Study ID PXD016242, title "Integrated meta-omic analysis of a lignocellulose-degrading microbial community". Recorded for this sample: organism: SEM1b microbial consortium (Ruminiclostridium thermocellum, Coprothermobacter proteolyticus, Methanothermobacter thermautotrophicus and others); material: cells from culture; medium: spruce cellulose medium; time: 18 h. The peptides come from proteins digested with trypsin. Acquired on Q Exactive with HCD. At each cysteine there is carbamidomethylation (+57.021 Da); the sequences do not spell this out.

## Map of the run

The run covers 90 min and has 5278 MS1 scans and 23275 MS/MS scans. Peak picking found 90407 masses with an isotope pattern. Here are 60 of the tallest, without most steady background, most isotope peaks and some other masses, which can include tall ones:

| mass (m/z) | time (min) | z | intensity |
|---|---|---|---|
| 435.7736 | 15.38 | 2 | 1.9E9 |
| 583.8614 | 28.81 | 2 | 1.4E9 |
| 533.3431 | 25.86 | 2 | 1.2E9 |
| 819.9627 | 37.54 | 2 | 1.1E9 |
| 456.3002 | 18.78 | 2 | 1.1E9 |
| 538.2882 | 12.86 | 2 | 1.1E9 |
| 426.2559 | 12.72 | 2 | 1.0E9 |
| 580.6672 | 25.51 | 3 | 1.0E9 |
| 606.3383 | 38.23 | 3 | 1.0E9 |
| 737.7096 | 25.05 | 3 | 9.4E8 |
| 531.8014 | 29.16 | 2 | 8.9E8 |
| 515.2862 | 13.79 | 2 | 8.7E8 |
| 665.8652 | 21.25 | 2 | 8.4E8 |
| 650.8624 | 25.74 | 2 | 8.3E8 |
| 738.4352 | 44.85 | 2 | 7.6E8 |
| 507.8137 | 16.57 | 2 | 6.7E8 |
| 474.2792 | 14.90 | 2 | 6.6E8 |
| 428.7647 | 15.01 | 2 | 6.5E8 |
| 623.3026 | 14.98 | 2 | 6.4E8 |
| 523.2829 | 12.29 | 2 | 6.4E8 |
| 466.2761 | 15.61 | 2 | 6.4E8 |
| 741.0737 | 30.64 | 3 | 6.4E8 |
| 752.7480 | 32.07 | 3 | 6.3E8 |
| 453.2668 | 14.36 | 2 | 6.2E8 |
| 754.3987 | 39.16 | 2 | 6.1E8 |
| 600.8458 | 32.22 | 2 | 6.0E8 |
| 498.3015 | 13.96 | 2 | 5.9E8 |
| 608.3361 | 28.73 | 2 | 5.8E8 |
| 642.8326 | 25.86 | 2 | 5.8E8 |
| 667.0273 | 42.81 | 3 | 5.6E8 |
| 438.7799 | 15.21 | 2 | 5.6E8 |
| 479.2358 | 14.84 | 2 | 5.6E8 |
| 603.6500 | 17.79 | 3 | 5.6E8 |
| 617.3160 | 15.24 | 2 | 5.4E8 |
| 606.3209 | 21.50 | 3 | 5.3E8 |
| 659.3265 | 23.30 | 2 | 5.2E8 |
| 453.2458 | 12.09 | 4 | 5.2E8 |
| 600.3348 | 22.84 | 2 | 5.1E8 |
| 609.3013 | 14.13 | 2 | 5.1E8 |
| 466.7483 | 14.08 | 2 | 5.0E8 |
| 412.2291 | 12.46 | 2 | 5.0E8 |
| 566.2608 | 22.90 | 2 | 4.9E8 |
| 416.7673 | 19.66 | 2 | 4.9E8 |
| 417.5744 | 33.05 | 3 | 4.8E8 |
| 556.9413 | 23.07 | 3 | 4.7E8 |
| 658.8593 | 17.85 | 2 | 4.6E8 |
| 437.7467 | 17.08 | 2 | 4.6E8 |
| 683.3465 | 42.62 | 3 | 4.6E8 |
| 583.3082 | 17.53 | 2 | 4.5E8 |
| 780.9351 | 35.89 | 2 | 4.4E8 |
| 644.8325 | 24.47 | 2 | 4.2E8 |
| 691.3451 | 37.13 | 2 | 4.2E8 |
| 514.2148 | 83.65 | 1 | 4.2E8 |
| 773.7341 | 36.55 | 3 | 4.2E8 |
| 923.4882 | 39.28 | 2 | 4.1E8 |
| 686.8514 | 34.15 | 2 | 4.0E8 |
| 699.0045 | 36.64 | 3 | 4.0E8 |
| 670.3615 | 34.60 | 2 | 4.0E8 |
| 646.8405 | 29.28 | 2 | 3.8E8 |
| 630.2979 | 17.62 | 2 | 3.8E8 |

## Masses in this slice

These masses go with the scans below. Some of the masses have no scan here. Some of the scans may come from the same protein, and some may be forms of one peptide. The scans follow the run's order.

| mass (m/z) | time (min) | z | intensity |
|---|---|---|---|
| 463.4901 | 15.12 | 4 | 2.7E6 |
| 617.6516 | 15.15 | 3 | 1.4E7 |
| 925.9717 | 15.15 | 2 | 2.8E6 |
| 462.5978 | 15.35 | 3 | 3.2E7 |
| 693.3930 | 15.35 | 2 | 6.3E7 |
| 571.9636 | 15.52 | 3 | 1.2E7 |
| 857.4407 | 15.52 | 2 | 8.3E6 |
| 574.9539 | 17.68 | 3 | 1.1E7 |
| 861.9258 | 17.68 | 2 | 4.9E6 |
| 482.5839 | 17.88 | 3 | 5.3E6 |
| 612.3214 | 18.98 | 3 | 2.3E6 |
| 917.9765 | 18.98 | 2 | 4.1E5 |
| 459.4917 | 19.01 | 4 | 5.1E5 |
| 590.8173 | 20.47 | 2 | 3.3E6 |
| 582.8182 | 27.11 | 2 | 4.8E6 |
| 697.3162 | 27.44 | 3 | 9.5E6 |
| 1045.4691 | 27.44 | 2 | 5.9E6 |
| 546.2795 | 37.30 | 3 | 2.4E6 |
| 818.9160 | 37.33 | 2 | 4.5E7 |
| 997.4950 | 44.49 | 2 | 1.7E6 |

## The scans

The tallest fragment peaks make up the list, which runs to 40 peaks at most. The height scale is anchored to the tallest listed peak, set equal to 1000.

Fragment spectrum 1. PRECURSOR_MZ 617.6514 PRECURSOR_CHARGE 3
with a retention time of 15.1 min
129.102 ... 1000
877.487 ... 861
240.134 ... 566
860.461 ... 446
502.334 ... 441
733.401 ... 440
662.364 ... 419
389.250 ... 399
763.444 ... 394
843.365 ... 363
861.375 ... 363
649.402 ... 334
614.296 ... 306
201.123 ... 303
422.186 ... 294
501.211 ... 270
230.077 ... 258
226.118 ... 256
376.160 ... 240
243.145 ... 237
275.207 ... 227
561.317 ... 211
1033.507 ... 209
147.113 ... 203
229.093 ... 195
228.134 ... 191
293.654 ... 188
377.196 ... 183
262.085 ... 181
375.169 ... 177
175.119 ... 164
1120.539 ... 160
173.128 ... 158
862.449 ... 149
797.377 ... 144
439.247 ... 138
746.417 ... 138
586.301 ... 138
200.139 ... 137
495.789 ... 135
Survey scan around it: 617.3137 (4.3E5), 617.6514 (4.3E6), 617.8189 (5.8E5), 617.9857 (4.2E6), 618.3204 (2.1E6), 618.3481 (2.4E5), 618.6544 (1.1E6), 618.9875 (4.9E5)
Fragment annotation:
147.113 y1 +K
275.207 y2 +K
389.250 y3 +N
502.334 y4 +L
649.402 y5 +F
763.444 y6 +N
877.487 y7 +N
439.247 y7++
495.789 y8++ +I
861.375 b7
129.102 y1-H2O
746.417 y6-NH3
860.461 y7-NH3
240.134 b2-H2O
501.211 b4-H2O
614.296 b5-H2O
797.377 b7-CH4SO
843.365 b7-H2O
422.186 b7-H2O++
200.139 internal NI-CO
228.134 internal NI
229.093 internal NN
230.077 internal ND
243.145 internal NK
262.085 internal M[+15.9949]N
375.169 internal M[+15.9949]NI
376.160 internal NNF
Top candidate: EKM[+15.9949]NINDINNFLNKK
Confidence: 0.99
Probable second peptide in the scan: LSGNEATAIAMR [z=2] - y1 175.119, b2 201.123, y3 377.196, y5 561.317, y6 662.364, y7 733.401, y8 862.449, y10 1033.507, y11 1120.539

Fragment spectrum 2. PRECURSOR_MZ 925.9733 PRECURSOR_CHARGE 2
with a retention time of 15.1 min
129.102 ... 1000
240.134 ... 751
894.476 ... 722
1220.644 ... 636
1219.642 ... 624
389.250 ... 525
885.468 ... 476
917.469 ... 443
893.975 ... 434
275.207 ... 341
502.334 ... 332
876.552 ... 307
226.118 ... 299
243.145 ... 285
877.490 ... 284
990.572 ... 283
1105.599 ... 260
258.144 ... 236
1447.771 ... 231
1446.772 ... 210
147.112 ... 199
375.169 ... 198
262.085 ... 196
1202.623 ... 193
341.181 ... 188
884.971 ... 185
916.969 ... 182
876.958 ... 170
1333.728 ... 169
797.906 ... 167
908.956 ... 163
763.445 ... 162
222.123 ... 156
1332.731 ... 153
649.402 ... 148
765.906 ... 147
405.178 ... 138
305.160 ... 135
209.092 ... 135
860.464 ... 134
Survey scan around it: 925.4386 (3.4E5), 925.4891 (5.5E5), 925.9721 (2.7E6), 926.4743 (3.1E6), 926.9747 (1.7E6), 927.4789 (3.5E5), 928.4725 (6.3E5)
The same neutral mass as scan 1, in a different charge state and at about the same time. Shared peaks include that scan's y1, y2, y3, y4, y5, y6 and y7.
Fragment annotation:
147.112 y1 +K
275.207 y2 +K
389.250 y3 +N
502.334 y4 +L
649.402 y5 +F
763.445 y6 +N
877.490 y7 +N
990.572 y8 +I
1105.599 y9 +D
1219.642 y10 +N
1332.731 y11 +I
1446.772 y12 +N
258.144 b2 +EK
405.178 b3 +M[+15.9949]
129.102 y1-H2O
860.464 y7-NH3
1202.623 y10-NH3
240.134 b2-H2O
341.181 b3-CH4SO
893.975 p-CH4SO++
916.969 p-H2O++
917.469 p-NH3++
243.145 internal NK
262.085 internal M[+15.9949]N
375.169 internal M[+15.9949]NI
894.476 p-CH4SO++ iso1
1220.644 y10 iso1
1333.728 y11 iso1
1447.771 y12 iso1
Top candidate: EKM[+15.9949]NINDINNFLNKK
Confidence: 0.99

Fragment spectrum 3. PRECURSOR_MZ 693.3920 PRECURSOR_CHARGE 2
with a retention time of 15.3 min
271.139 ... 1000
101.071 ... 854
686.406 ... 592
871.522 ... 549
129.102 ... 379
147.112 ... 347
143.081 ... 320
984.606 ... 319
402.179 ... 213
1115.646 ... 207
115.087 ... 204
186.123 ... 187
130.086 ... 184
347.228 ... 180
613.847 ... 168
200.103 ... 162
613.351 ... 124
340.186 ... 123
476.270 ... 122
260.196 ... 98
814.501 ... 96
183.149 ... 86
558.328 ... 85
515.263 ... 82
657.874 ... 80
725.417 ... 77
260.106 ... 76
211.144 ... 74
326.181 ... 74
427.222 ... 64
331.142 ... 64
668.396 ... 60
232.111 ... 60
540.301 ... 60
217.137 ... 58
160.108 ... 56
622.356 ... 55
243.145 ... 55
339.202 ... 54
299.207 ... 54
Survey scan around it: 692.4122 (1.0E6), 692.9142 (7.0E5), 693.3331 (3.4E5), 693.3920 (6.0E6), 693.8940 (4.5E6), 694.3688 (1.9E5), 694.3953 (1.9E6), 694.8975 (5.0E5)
Fragment annotation:
147.112 y1 +K
260.196 y2 +L
347.228 y3 +S
476.270 y4 +E
686.406 y6 +PI
814.501 y7 +K
871.522 y8 +G
984.606 y9 +L
1115.646 y10 +M
558.328 y10++
622.356 y11++ +Q
657.874 y12++ +A
143.081 b2 +AA
271.139 b3 +Q
402.179 b4 +M
515.263 b5 +L
129.102 y1-H2O
130.086 y1-NH3
668.396 y6-H2O
613.351 y11-H2O++
613.847 y11-NH3++
115.087 a2
243.145 a3
183.149 internal PI-CO
186.123 internal GK
200.103 internal AQ
211.144 internal PI
232.111 internal QM-CO
260.106 internal QM
299.207 internal LGK
331.142 internal AQM
340.186 internal PIE
540.301 internal PIESL
101.071 imm(Q)
Top candidate: AAQMLGKPIESLK
Confidence: 0.99

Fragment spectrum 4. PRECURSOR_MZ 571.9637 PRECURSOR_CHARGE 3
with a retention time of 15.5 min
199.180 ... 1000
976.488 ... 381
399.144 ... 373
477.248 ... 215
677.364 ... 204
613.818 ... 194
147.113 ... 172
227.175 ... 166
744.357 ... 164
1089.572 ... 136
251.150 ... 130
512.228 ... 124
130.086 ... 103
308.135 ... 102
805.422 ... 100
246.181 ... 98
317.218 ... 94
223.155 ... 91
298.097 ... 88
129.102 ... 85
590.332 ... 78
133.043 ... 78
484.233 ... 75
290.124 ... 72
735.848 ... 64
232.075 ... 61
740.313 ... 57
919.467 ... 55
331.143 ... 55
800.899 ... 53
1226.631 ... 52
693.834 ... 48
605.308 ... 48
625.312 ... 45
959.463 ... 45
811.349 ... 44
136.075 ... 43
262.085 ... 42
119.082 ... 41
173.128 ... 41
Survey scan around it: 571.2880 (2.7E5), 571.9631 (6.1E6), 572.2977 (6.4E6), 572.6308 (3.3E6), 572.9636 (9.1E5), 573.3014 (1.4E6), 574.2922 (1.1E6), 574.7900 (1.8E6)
Fragment annotation:
147.113 y1 +K
246.181 y2 +V
317.218 y3 +A
477.248 y4 +C
590.332 y5 +I
677.364 y6 +S
805.422 y8 +GA
919.467 y9 +N
976.488 y10 +G
1089.572 y11 +L
1226.631 y12 +H
613.818 y12++
693.834 y13++ +C
744.357 y14++ +T
800.899 y15++ +I
227.175 b2 +LI
625.312 b5 +TCH
129.102 y1-H2O
130.086 y1-NH3
959.463 y10-NH3
605.308 y12-NH3++
735.848 y14-NH3++
199.180 a2
223.155 internal HL-CO
232.075 internal CA
251.150 internal HL
262.085 internal TC
298.097 internal CH
331.143 internal CAV
399.144 internal TCH
512.228 internal ITCH
133.043 imm(C(cam))
Top candidate: LITCHLGNGASICAVK
Confidence: 0.99

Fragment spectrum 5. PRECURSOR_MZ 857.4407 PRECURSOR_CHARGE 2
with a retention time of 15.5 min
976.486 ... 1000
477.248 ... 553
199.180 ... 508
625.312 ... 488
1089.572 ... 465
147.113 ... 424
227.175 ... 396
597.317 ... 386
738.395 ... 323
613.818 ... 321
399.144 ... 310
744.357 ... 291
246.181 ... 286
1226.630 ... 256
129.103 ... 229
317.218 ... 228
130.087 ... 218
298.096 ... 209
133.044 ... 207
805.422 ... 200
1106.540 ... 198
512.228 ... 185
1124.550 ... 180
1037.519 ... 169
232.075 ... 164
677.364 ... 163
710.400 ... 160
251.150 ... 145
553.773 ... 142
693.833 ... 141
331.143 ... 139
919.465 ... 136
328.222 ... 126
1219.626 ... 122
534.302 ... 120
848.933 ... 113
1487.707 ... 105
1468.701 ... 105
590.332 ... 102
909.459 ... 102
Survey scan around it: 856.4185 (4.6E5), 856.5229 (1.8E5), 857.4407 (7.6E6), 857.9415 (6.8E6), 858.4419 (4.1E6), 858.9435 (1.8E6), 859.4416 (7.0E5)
Same neutral mass as scan 4, at another charge and at about the same time. Shared peaks include that scan's y8, y9, y10, y11, y12, y12++, y13++ and y14++.
Fragment annotation:
147.113 y1 +K
246.181 y2 +V
317.218 y3 +A
477.248 y4 +C
590.332 y5 +I
677.364 y6 +S
805.422 y8 +GA
919.465 y9 +N
976.486 y10 +G
1089.572 y11 +L
1226.630 y12 +H
613.818 y12++
693.833 y13++ +C
1487.707 y14 +T
744.357 y14++
227.175 b2 +LI
328.222 b3 +T
625.312 b5 +CH
738.395 b6 +L
909.459 b8 +GN
1037.519 b10 +GA
1124.550 b11 +S
1468.701 b14 +ICA
129.103 y1-H2O
130.087 y1-NH3
1106.540 b11-H2O
553.773 b11-H2O++
1219.626 b12-H2O
199.180 a2
597.317 a5
710.400 a6
848.933 p-NH3++
232.075 internal CA
251.150 internal HL
298.096 internal CH
331.143 internal CAV
399.144 internal TCH
512.228 internal ITCH
133.044 imm(C(cam))
Top candidate: LITCHLGNGASICAVK
Confidence: 0.99

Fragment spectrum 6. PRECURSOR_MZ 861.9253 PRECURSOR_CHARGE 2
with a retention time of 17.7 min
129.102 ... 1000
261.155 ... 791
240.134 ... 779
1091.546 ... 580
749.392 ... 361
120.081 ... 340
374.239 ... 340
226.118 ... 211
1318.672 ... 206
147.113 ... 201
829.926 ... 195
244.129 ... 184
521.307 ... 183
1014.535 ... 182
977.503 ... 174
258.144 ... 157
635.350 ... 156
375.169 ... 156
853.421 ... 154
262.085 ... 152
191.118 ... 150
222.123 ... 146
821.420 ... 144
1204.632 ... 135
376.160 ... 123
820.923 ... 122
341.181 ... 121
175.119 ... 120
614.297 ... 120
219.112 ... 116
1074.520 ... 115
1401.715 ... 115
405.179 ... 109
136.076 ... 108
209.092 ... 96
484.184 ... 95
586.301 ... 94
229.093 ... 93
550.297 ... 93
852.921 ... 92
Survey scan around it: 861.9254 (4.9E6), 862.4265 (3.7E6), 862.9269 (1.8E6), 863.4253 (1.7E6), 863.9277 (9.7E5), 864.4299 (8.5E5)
Compared with scan 2, this peptide measures about 128.10 Da lighter. The peaks in common include scan 2's b2, b3 and y1. Moved by the same mass: scan 2's y3 to 261.155 (y2 here), y4 to 374.239 (y3 here), y5 to 521.307 (y4 here), y6 to 635.350 (y5 here), y7 to 749.392 (y6 here).
Fragment annotation:
147.113 y1 +K
261.155 y2 +N
374.239 y3 +L
521.307 y4 +F
635.350 y5 +N
749.392 y6 +N
977.503 y8 +DI
1091.546 y9 +N
1204.632 y10 +I
1318.672 y11 +N
258.144 b2 +EK
405.179 b3 +M[+15.9949]
129.102 y1-H2O
244.129 y2-NH3
1074.520 y9-NH3
1401.715 y12-CH4SO
240.134 b2-H2O
341.181 b3-CH4SO
614.297 b5-H2O
829.926 p-CH4SO++
852.921 p-H2O++
229.093 internal NN
262.085 internal M[+15.9949]N
375.169 internal M[+15.9949]NI
376.160 internal NNF
120.081 imm(F)
853.421 p-H2O++ iso1
Top candidate: EKM[+15.9949]NINDINNFLNK
Confidence: 0.99

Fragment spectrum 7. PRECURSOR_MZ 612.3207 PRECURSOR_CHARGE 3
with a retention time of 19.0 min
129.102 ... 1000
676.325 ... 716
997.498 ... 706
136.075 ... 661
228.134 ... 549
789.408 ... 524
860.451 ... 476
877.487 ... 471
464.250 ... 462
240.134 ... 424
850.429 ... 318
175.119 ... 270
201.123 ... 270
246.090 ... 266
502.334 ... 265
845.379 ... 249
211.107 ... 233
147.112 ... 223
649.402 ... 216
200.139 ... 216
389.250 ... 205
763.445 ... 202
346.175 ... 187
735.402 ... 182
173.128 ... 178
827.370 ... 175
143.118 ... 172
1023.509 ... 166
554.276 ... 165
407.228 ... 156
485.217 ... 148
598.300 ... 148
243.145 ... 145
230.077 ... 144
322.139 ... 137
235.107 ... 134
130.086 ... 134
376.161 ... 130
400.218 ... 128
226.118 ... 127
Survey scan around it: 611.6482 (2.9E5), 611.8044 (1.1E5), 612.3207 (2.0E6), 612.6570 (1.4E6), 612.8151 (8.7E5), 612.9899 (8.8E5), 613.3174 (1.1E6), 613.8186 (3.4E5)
Compared with scan 2, the neutral mass is about 15.99 Da lighter. Shared peaks include that scan's y1, y3, y4, y5, y6 and y7.
Fragment annotation:
147.112 y1 +K
389.250 y3 +NK
502.334 y4 +L
649.402 y5 +F
763.445 y6 +N
877.487 y7 +N
789.408 y13++
845.379 b7
129.102 y1-H2O
130.086 y1-NH3
240.134 b2-H2O
485.217 b4-H2O
598.300 b5-H2O
827.370 b7-H2O
376.161 internal NNF
Top candidate: EKMNINDINNFLNKK
Confidence: 0.99

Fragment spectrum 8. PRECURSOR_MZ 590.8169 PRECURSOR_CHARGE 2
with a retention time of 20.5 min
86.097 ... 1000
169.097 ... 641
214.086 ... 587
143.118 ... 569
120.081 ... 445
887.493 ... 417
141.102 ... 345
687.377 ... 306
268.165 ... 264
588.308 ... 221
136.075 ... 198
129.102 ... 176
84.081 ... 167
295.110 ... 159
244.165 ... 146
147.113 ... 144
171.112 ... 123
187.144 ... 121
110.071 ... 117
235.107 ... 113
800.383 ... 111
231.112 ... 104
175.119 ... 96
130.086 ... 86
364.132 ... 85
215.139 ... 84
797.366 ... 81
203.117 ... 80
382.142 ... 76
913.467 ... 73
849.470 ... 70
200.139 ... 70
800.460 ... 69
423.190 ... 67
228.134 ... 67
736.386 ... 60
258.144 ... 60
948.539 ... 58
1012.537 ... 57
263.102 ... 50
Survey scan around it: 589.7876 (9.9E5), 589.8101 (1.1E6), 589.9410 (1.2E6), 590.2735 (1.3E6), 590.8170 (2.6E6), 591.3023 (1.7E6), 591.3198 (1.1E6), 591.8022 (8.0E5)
Fragment annotation:
147.113 y1 +K
423.190 y3 +M[+15.9949]E
800.383 y6 +TYL
913.467 y7 +I
1012.537 y8 +V
169.097 b2 +PA
268.165 b3 +V
129.102 y1-H2O
130.086 y1-NH3
258.144 y2-H2O
736.386 y6-CH4SO
849.470 y7-CH4SO
948.539 y8-CH4SO
141.102 a2
84.081 imm(K-NH3)
86.097 imm(L/I)
136.075 imm(Y)
Top candidate: PAVITYLM[+15.9949]EK
Confidence: 0.99

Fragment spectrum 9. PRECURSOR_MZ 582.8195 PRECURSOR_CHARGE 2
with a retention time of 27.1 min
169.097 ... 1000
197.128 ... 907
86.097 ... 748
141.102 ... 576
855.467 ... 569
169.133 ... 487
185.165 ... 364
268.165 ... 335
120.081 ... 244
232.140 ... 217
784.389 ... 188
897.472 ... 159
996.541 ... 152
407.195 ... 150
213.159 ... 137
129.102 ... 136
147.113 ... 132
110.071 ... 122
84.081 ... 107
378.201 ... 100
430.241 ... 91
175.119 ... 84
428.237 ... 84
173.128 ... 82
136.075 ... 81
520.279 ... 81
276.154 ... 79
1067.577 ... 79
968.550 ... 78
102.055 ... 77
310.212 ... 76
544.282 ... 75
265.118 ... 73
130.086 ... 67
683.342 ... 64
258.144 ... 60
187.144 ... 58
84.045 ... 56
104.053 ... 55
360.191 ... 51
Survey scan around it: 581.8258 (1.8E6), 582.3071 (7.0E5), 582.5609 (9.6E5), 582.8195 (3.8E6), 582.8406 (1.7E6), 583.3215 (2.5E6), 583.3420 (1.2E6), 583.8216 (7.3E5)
Against scan 8, this peptide measures about 15.99 Da lighter. Shared peaks include scan 8's b2, b3 and y1. Shifted by that mass: scan 8's y3 to 407.195, y6 to 784.389, y7 to 897.472, y8 to 996.541.
Fragment annotation:
147.113 y1 +K
276.154 y2 +E
407.195 y3 +M
520.279 y4 +L
683.342 y5 +Y
784.389 y6 +T
897.472 y7 +I
996.541 y8 +V
1067.577 y9 +A
169.097 b2 +PA
268.165 b3 +V
129.102 y1-H2O
130.086 y1-NH3
258.144 y2-H2O
141.102 a2
185.165 internal VI-CO
213.159 internal VI
265.118 internal TY
360.191 internal ITY-H2O
378.201 internal ITY
84.045 imm(E-H2O)
84.081 imm(K-NH3)
86.097 imm(L/I)
102.055 imm(E)
104.053 imm(M)
136.075 imm(Y)
Top candidate: PAVITYLMEK
Confidence: 0.99

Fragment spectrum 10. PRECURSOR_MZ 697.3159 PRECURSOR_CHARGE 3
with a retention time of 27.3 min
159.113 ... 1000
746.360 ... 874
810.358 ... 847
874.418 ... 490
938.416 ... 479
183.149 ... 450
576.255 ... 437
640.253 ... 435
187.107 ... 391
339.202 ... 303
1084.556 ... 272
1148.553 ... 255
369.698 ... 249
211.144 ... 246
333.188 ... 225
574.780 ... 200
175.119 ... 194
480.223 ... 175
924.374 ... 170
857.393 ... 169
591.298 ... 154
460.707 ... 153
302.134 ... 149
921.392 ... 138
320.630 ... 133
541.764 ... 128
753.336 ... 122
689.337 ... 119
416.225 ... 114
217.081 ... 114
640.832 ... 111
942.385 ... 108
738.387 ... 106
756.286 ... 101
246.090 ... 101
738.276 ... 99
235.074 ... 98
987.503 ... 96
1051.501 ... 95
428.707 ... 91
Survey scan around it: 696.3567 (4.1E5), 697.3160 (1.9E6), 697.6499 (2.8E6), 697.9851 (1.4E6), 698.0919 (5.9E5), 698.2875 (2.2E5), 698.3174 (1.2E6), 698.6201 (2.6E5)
Fragment annotation:
175.119 y1 +R
333.188 y3 +GT
480.223 y4 +M[+15.9949]
640.253 y5 +C
320.630 y5++
753.336 y6 +L
810.358 y7 +G
938.416 y8 +Q
1051.501 y9 +L
1148.553 y10 +P
574.780 y10++
187.107 b2 +SV
302.134 b3 +D
942.385 b9
416.225 y4-CH4SO
576.255 y5-CH4SO
689.337 y6-CH4SO
746.360 y7-CH4SO
874.418 y8-CH4SO
921.392 y8-NH3
460.707 y8-H2O++
987.503 y9-CH4SO
1084.556 y10-CH4SO
924.374 b9-H2O
159.113 a2
183.149 internal PL-CO
211.144 internal PL
217.081 internal DT
235.074 internal SM[+15.9949]
339.202 internal PLQ
Top candidate: SVDTSM[+15.9949]GFTPLQGLCM[+15.9949]GTR
Confidence: 0.99

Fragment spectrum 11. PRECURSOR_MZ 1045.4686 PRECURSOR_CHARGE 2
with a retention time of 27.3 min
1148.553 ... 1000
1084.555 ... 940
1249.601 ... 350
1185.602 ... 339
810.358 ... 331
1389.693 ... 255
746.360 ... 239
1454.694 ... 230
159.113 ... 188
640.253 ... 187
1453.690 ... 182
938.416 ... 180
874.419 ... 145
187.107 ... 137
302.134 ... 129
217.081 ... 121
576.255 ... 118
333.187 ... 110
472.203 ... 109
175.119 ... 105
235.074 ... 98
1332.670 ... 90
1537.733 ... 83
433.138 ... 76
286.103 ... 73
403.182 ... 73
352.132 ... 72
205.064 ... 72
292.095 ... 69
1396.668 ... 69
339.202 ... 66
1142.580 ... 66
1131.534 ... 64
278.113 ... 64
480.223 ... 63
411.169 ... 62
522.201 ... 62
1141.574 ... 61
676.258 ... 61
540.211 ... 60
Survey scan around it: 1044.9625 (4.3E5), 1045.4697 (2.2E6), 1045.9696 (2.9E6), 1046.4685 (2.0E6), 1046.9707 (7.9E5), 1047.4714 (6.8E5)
Same neutral mass as scan 10, at another charge and at about the same time. Recurring here: that scan's b3, y1, y3, y4, y5, y7, y8 and y10.
Fragment annotation:
175.119 y1 +R
333.187 y3 +GT
480.223 y4 +M[+15.9949]
640.253 y5 +C
810.358 y7 +GL
938.416 y8 +Q
1148.553 y10 +PL
1249.601 y11 +T
1396.668 y12 +F
1453.690 y13 +G
187.107 b2 +SV
302.134 b3 +D
403.182 b4 +T
576.255 y5-CH4SO
746.360 y7-CH4SO
874.419 y8-CH4SO
1084.555 y10-CH4SO
1131.534 y10-NH3
1185.602 y11-CH4SO
1332.670 y12-CH4SO
1389.693 y13-CH4SO
472.203 b5-H2O
676.258 b7-H2O
159.113 a2
205.064 internal M[+15.9949]G
217.081 internal DT
235.074 internal SM[+15.9949]
292.095 internal SM[+15.9949]G
339.202 internal PLQ
352.132 internal M[+15.9949]GF
1454.694 y13 iso1
Top candidate: SVDTSM[+15.9949]GFTPLQGLCM[+15.9949]GTR
Confidence: 0.99

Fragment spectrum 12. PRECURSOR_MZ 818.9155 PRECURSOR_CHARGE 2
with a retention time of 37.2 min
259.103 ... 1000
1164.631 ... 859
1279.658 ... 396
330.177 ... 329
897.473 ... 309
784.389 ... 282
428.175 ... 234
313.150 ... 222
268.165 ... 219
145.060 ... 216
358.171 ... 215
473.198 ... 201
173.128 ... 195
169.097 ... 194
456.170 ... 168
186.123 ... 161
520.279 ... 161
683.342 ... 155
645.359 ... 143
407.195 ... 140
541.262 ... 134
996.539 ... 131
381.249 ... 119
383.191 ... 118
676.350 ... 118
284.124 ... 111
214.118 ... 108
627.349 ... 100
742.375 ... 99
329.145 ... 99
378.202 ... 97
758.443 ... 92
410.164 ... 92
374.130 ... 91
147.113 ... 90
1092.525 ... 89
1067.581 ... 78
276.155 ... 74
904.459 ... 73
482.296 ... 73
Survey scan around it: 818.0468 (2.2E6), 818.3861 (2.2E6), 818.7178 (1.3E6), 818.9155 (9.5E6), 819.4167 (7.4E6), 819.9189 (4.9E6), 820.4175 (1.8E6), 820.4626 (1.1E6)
Against scan 9, the neutral mass is about 472.19 Da heavier. Recurring here: that scan's y2, y3, y4, y5, y6, y7, y8 and y9.
Fragment annotation:
147.113 y1 +K
276.155 y2 +E
407.195 y3 +M
520.279 y4 +L
683.342 y5 +Y
784.389 y6 +T
897.473 y7 +I
996.539 y8 +V
1067.581 y9 +A
1164.631 y10 +P
1279.658 y11 +D
145.060 b2 +SG
259.103 b3 +N
358.171 b4 +V
473.198 b5 +D
456.170 b5-NH3
330.177 a4
169.097 internal PA
186.123 internal NV-CO
214.118 internal NV
268.165 internal PAV
284.124 internal DPA
329.145 internal NVD
378.202 internal ITY
381.249 internal PAVI
383.191 internal VDPA
482.296 internal PAVIT
645.359 internal PAVITY
Top candidate: SGNVDPAVITYLMEK
Confidence: 0.99

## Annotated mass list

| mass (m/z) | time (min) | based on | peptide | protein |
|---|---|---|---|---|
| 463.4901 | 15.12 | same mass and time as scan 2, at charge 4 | EKM[+15.9949]NINDINNFLNKK | ackA |
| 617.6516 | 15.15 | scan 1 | EKM[+15.9949]NINDINNFLNKK | ackA |
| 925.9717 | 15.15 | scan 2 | EKM[+15.9949]NINDINNFLNKK | ackA |
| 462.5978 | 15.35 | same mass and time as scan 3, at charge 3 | AAQMLGKPIESLK | ackA |
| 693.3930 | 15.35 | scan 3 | AAQMLGKPIESLK | ackA |
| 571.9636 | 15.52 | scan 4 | LITCHLGNGASICAVK | ackA |
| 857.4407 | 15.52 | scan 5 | LITCHLGNGASICAVK | ackA |
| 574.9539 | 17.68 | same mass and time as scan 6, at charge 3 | EKM[+15.9949]NINDINNFLNK | ackA |
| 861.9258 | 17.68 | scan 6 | EKM[+15.9949]NINDINNFLNK | ackA |
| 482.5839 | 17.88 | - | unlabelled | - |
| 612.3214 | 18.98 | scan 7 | EKMNINDINNFLNKK | ackA |
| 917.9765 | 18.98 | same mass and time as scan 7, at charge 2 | EKMNINDINNFLNKK | ackA |
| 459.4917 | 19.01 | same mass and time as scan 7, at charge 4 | EKMNINDINNFLNKK | ackA |
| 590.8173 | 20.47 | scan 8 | PAVITYLM[+15.9949]EK | ackA |
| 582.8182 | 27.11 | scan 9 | PAVITYLMEK | ackA |
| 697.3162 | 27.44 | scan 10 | SVDTSM[+15.9949]GFTPLQGLCM[+15.9949]GTR | ackA |
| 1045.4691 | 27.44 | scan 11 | SVDTSM[+15.9949]GFTPLQGLCM[+15.9949]GTR | ackA |
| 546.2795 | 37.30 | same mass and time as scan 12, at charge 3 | SGNVDPAVITYLMEK | ackA |
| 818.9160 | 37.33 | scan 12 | SGNVDPAVITYLMEK | ackA |
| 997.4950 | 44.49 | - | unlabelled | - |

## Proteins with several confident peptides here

- Scans 1, 2, 3, 4, 5, 6, 7, 8, 9, 10, 11 and 12: 7 peptides of Acetate kinase (ackA, O52594, Acetivibrio thermocellus). These scans cover residues 191-219 and 223-271 of its 399 residues.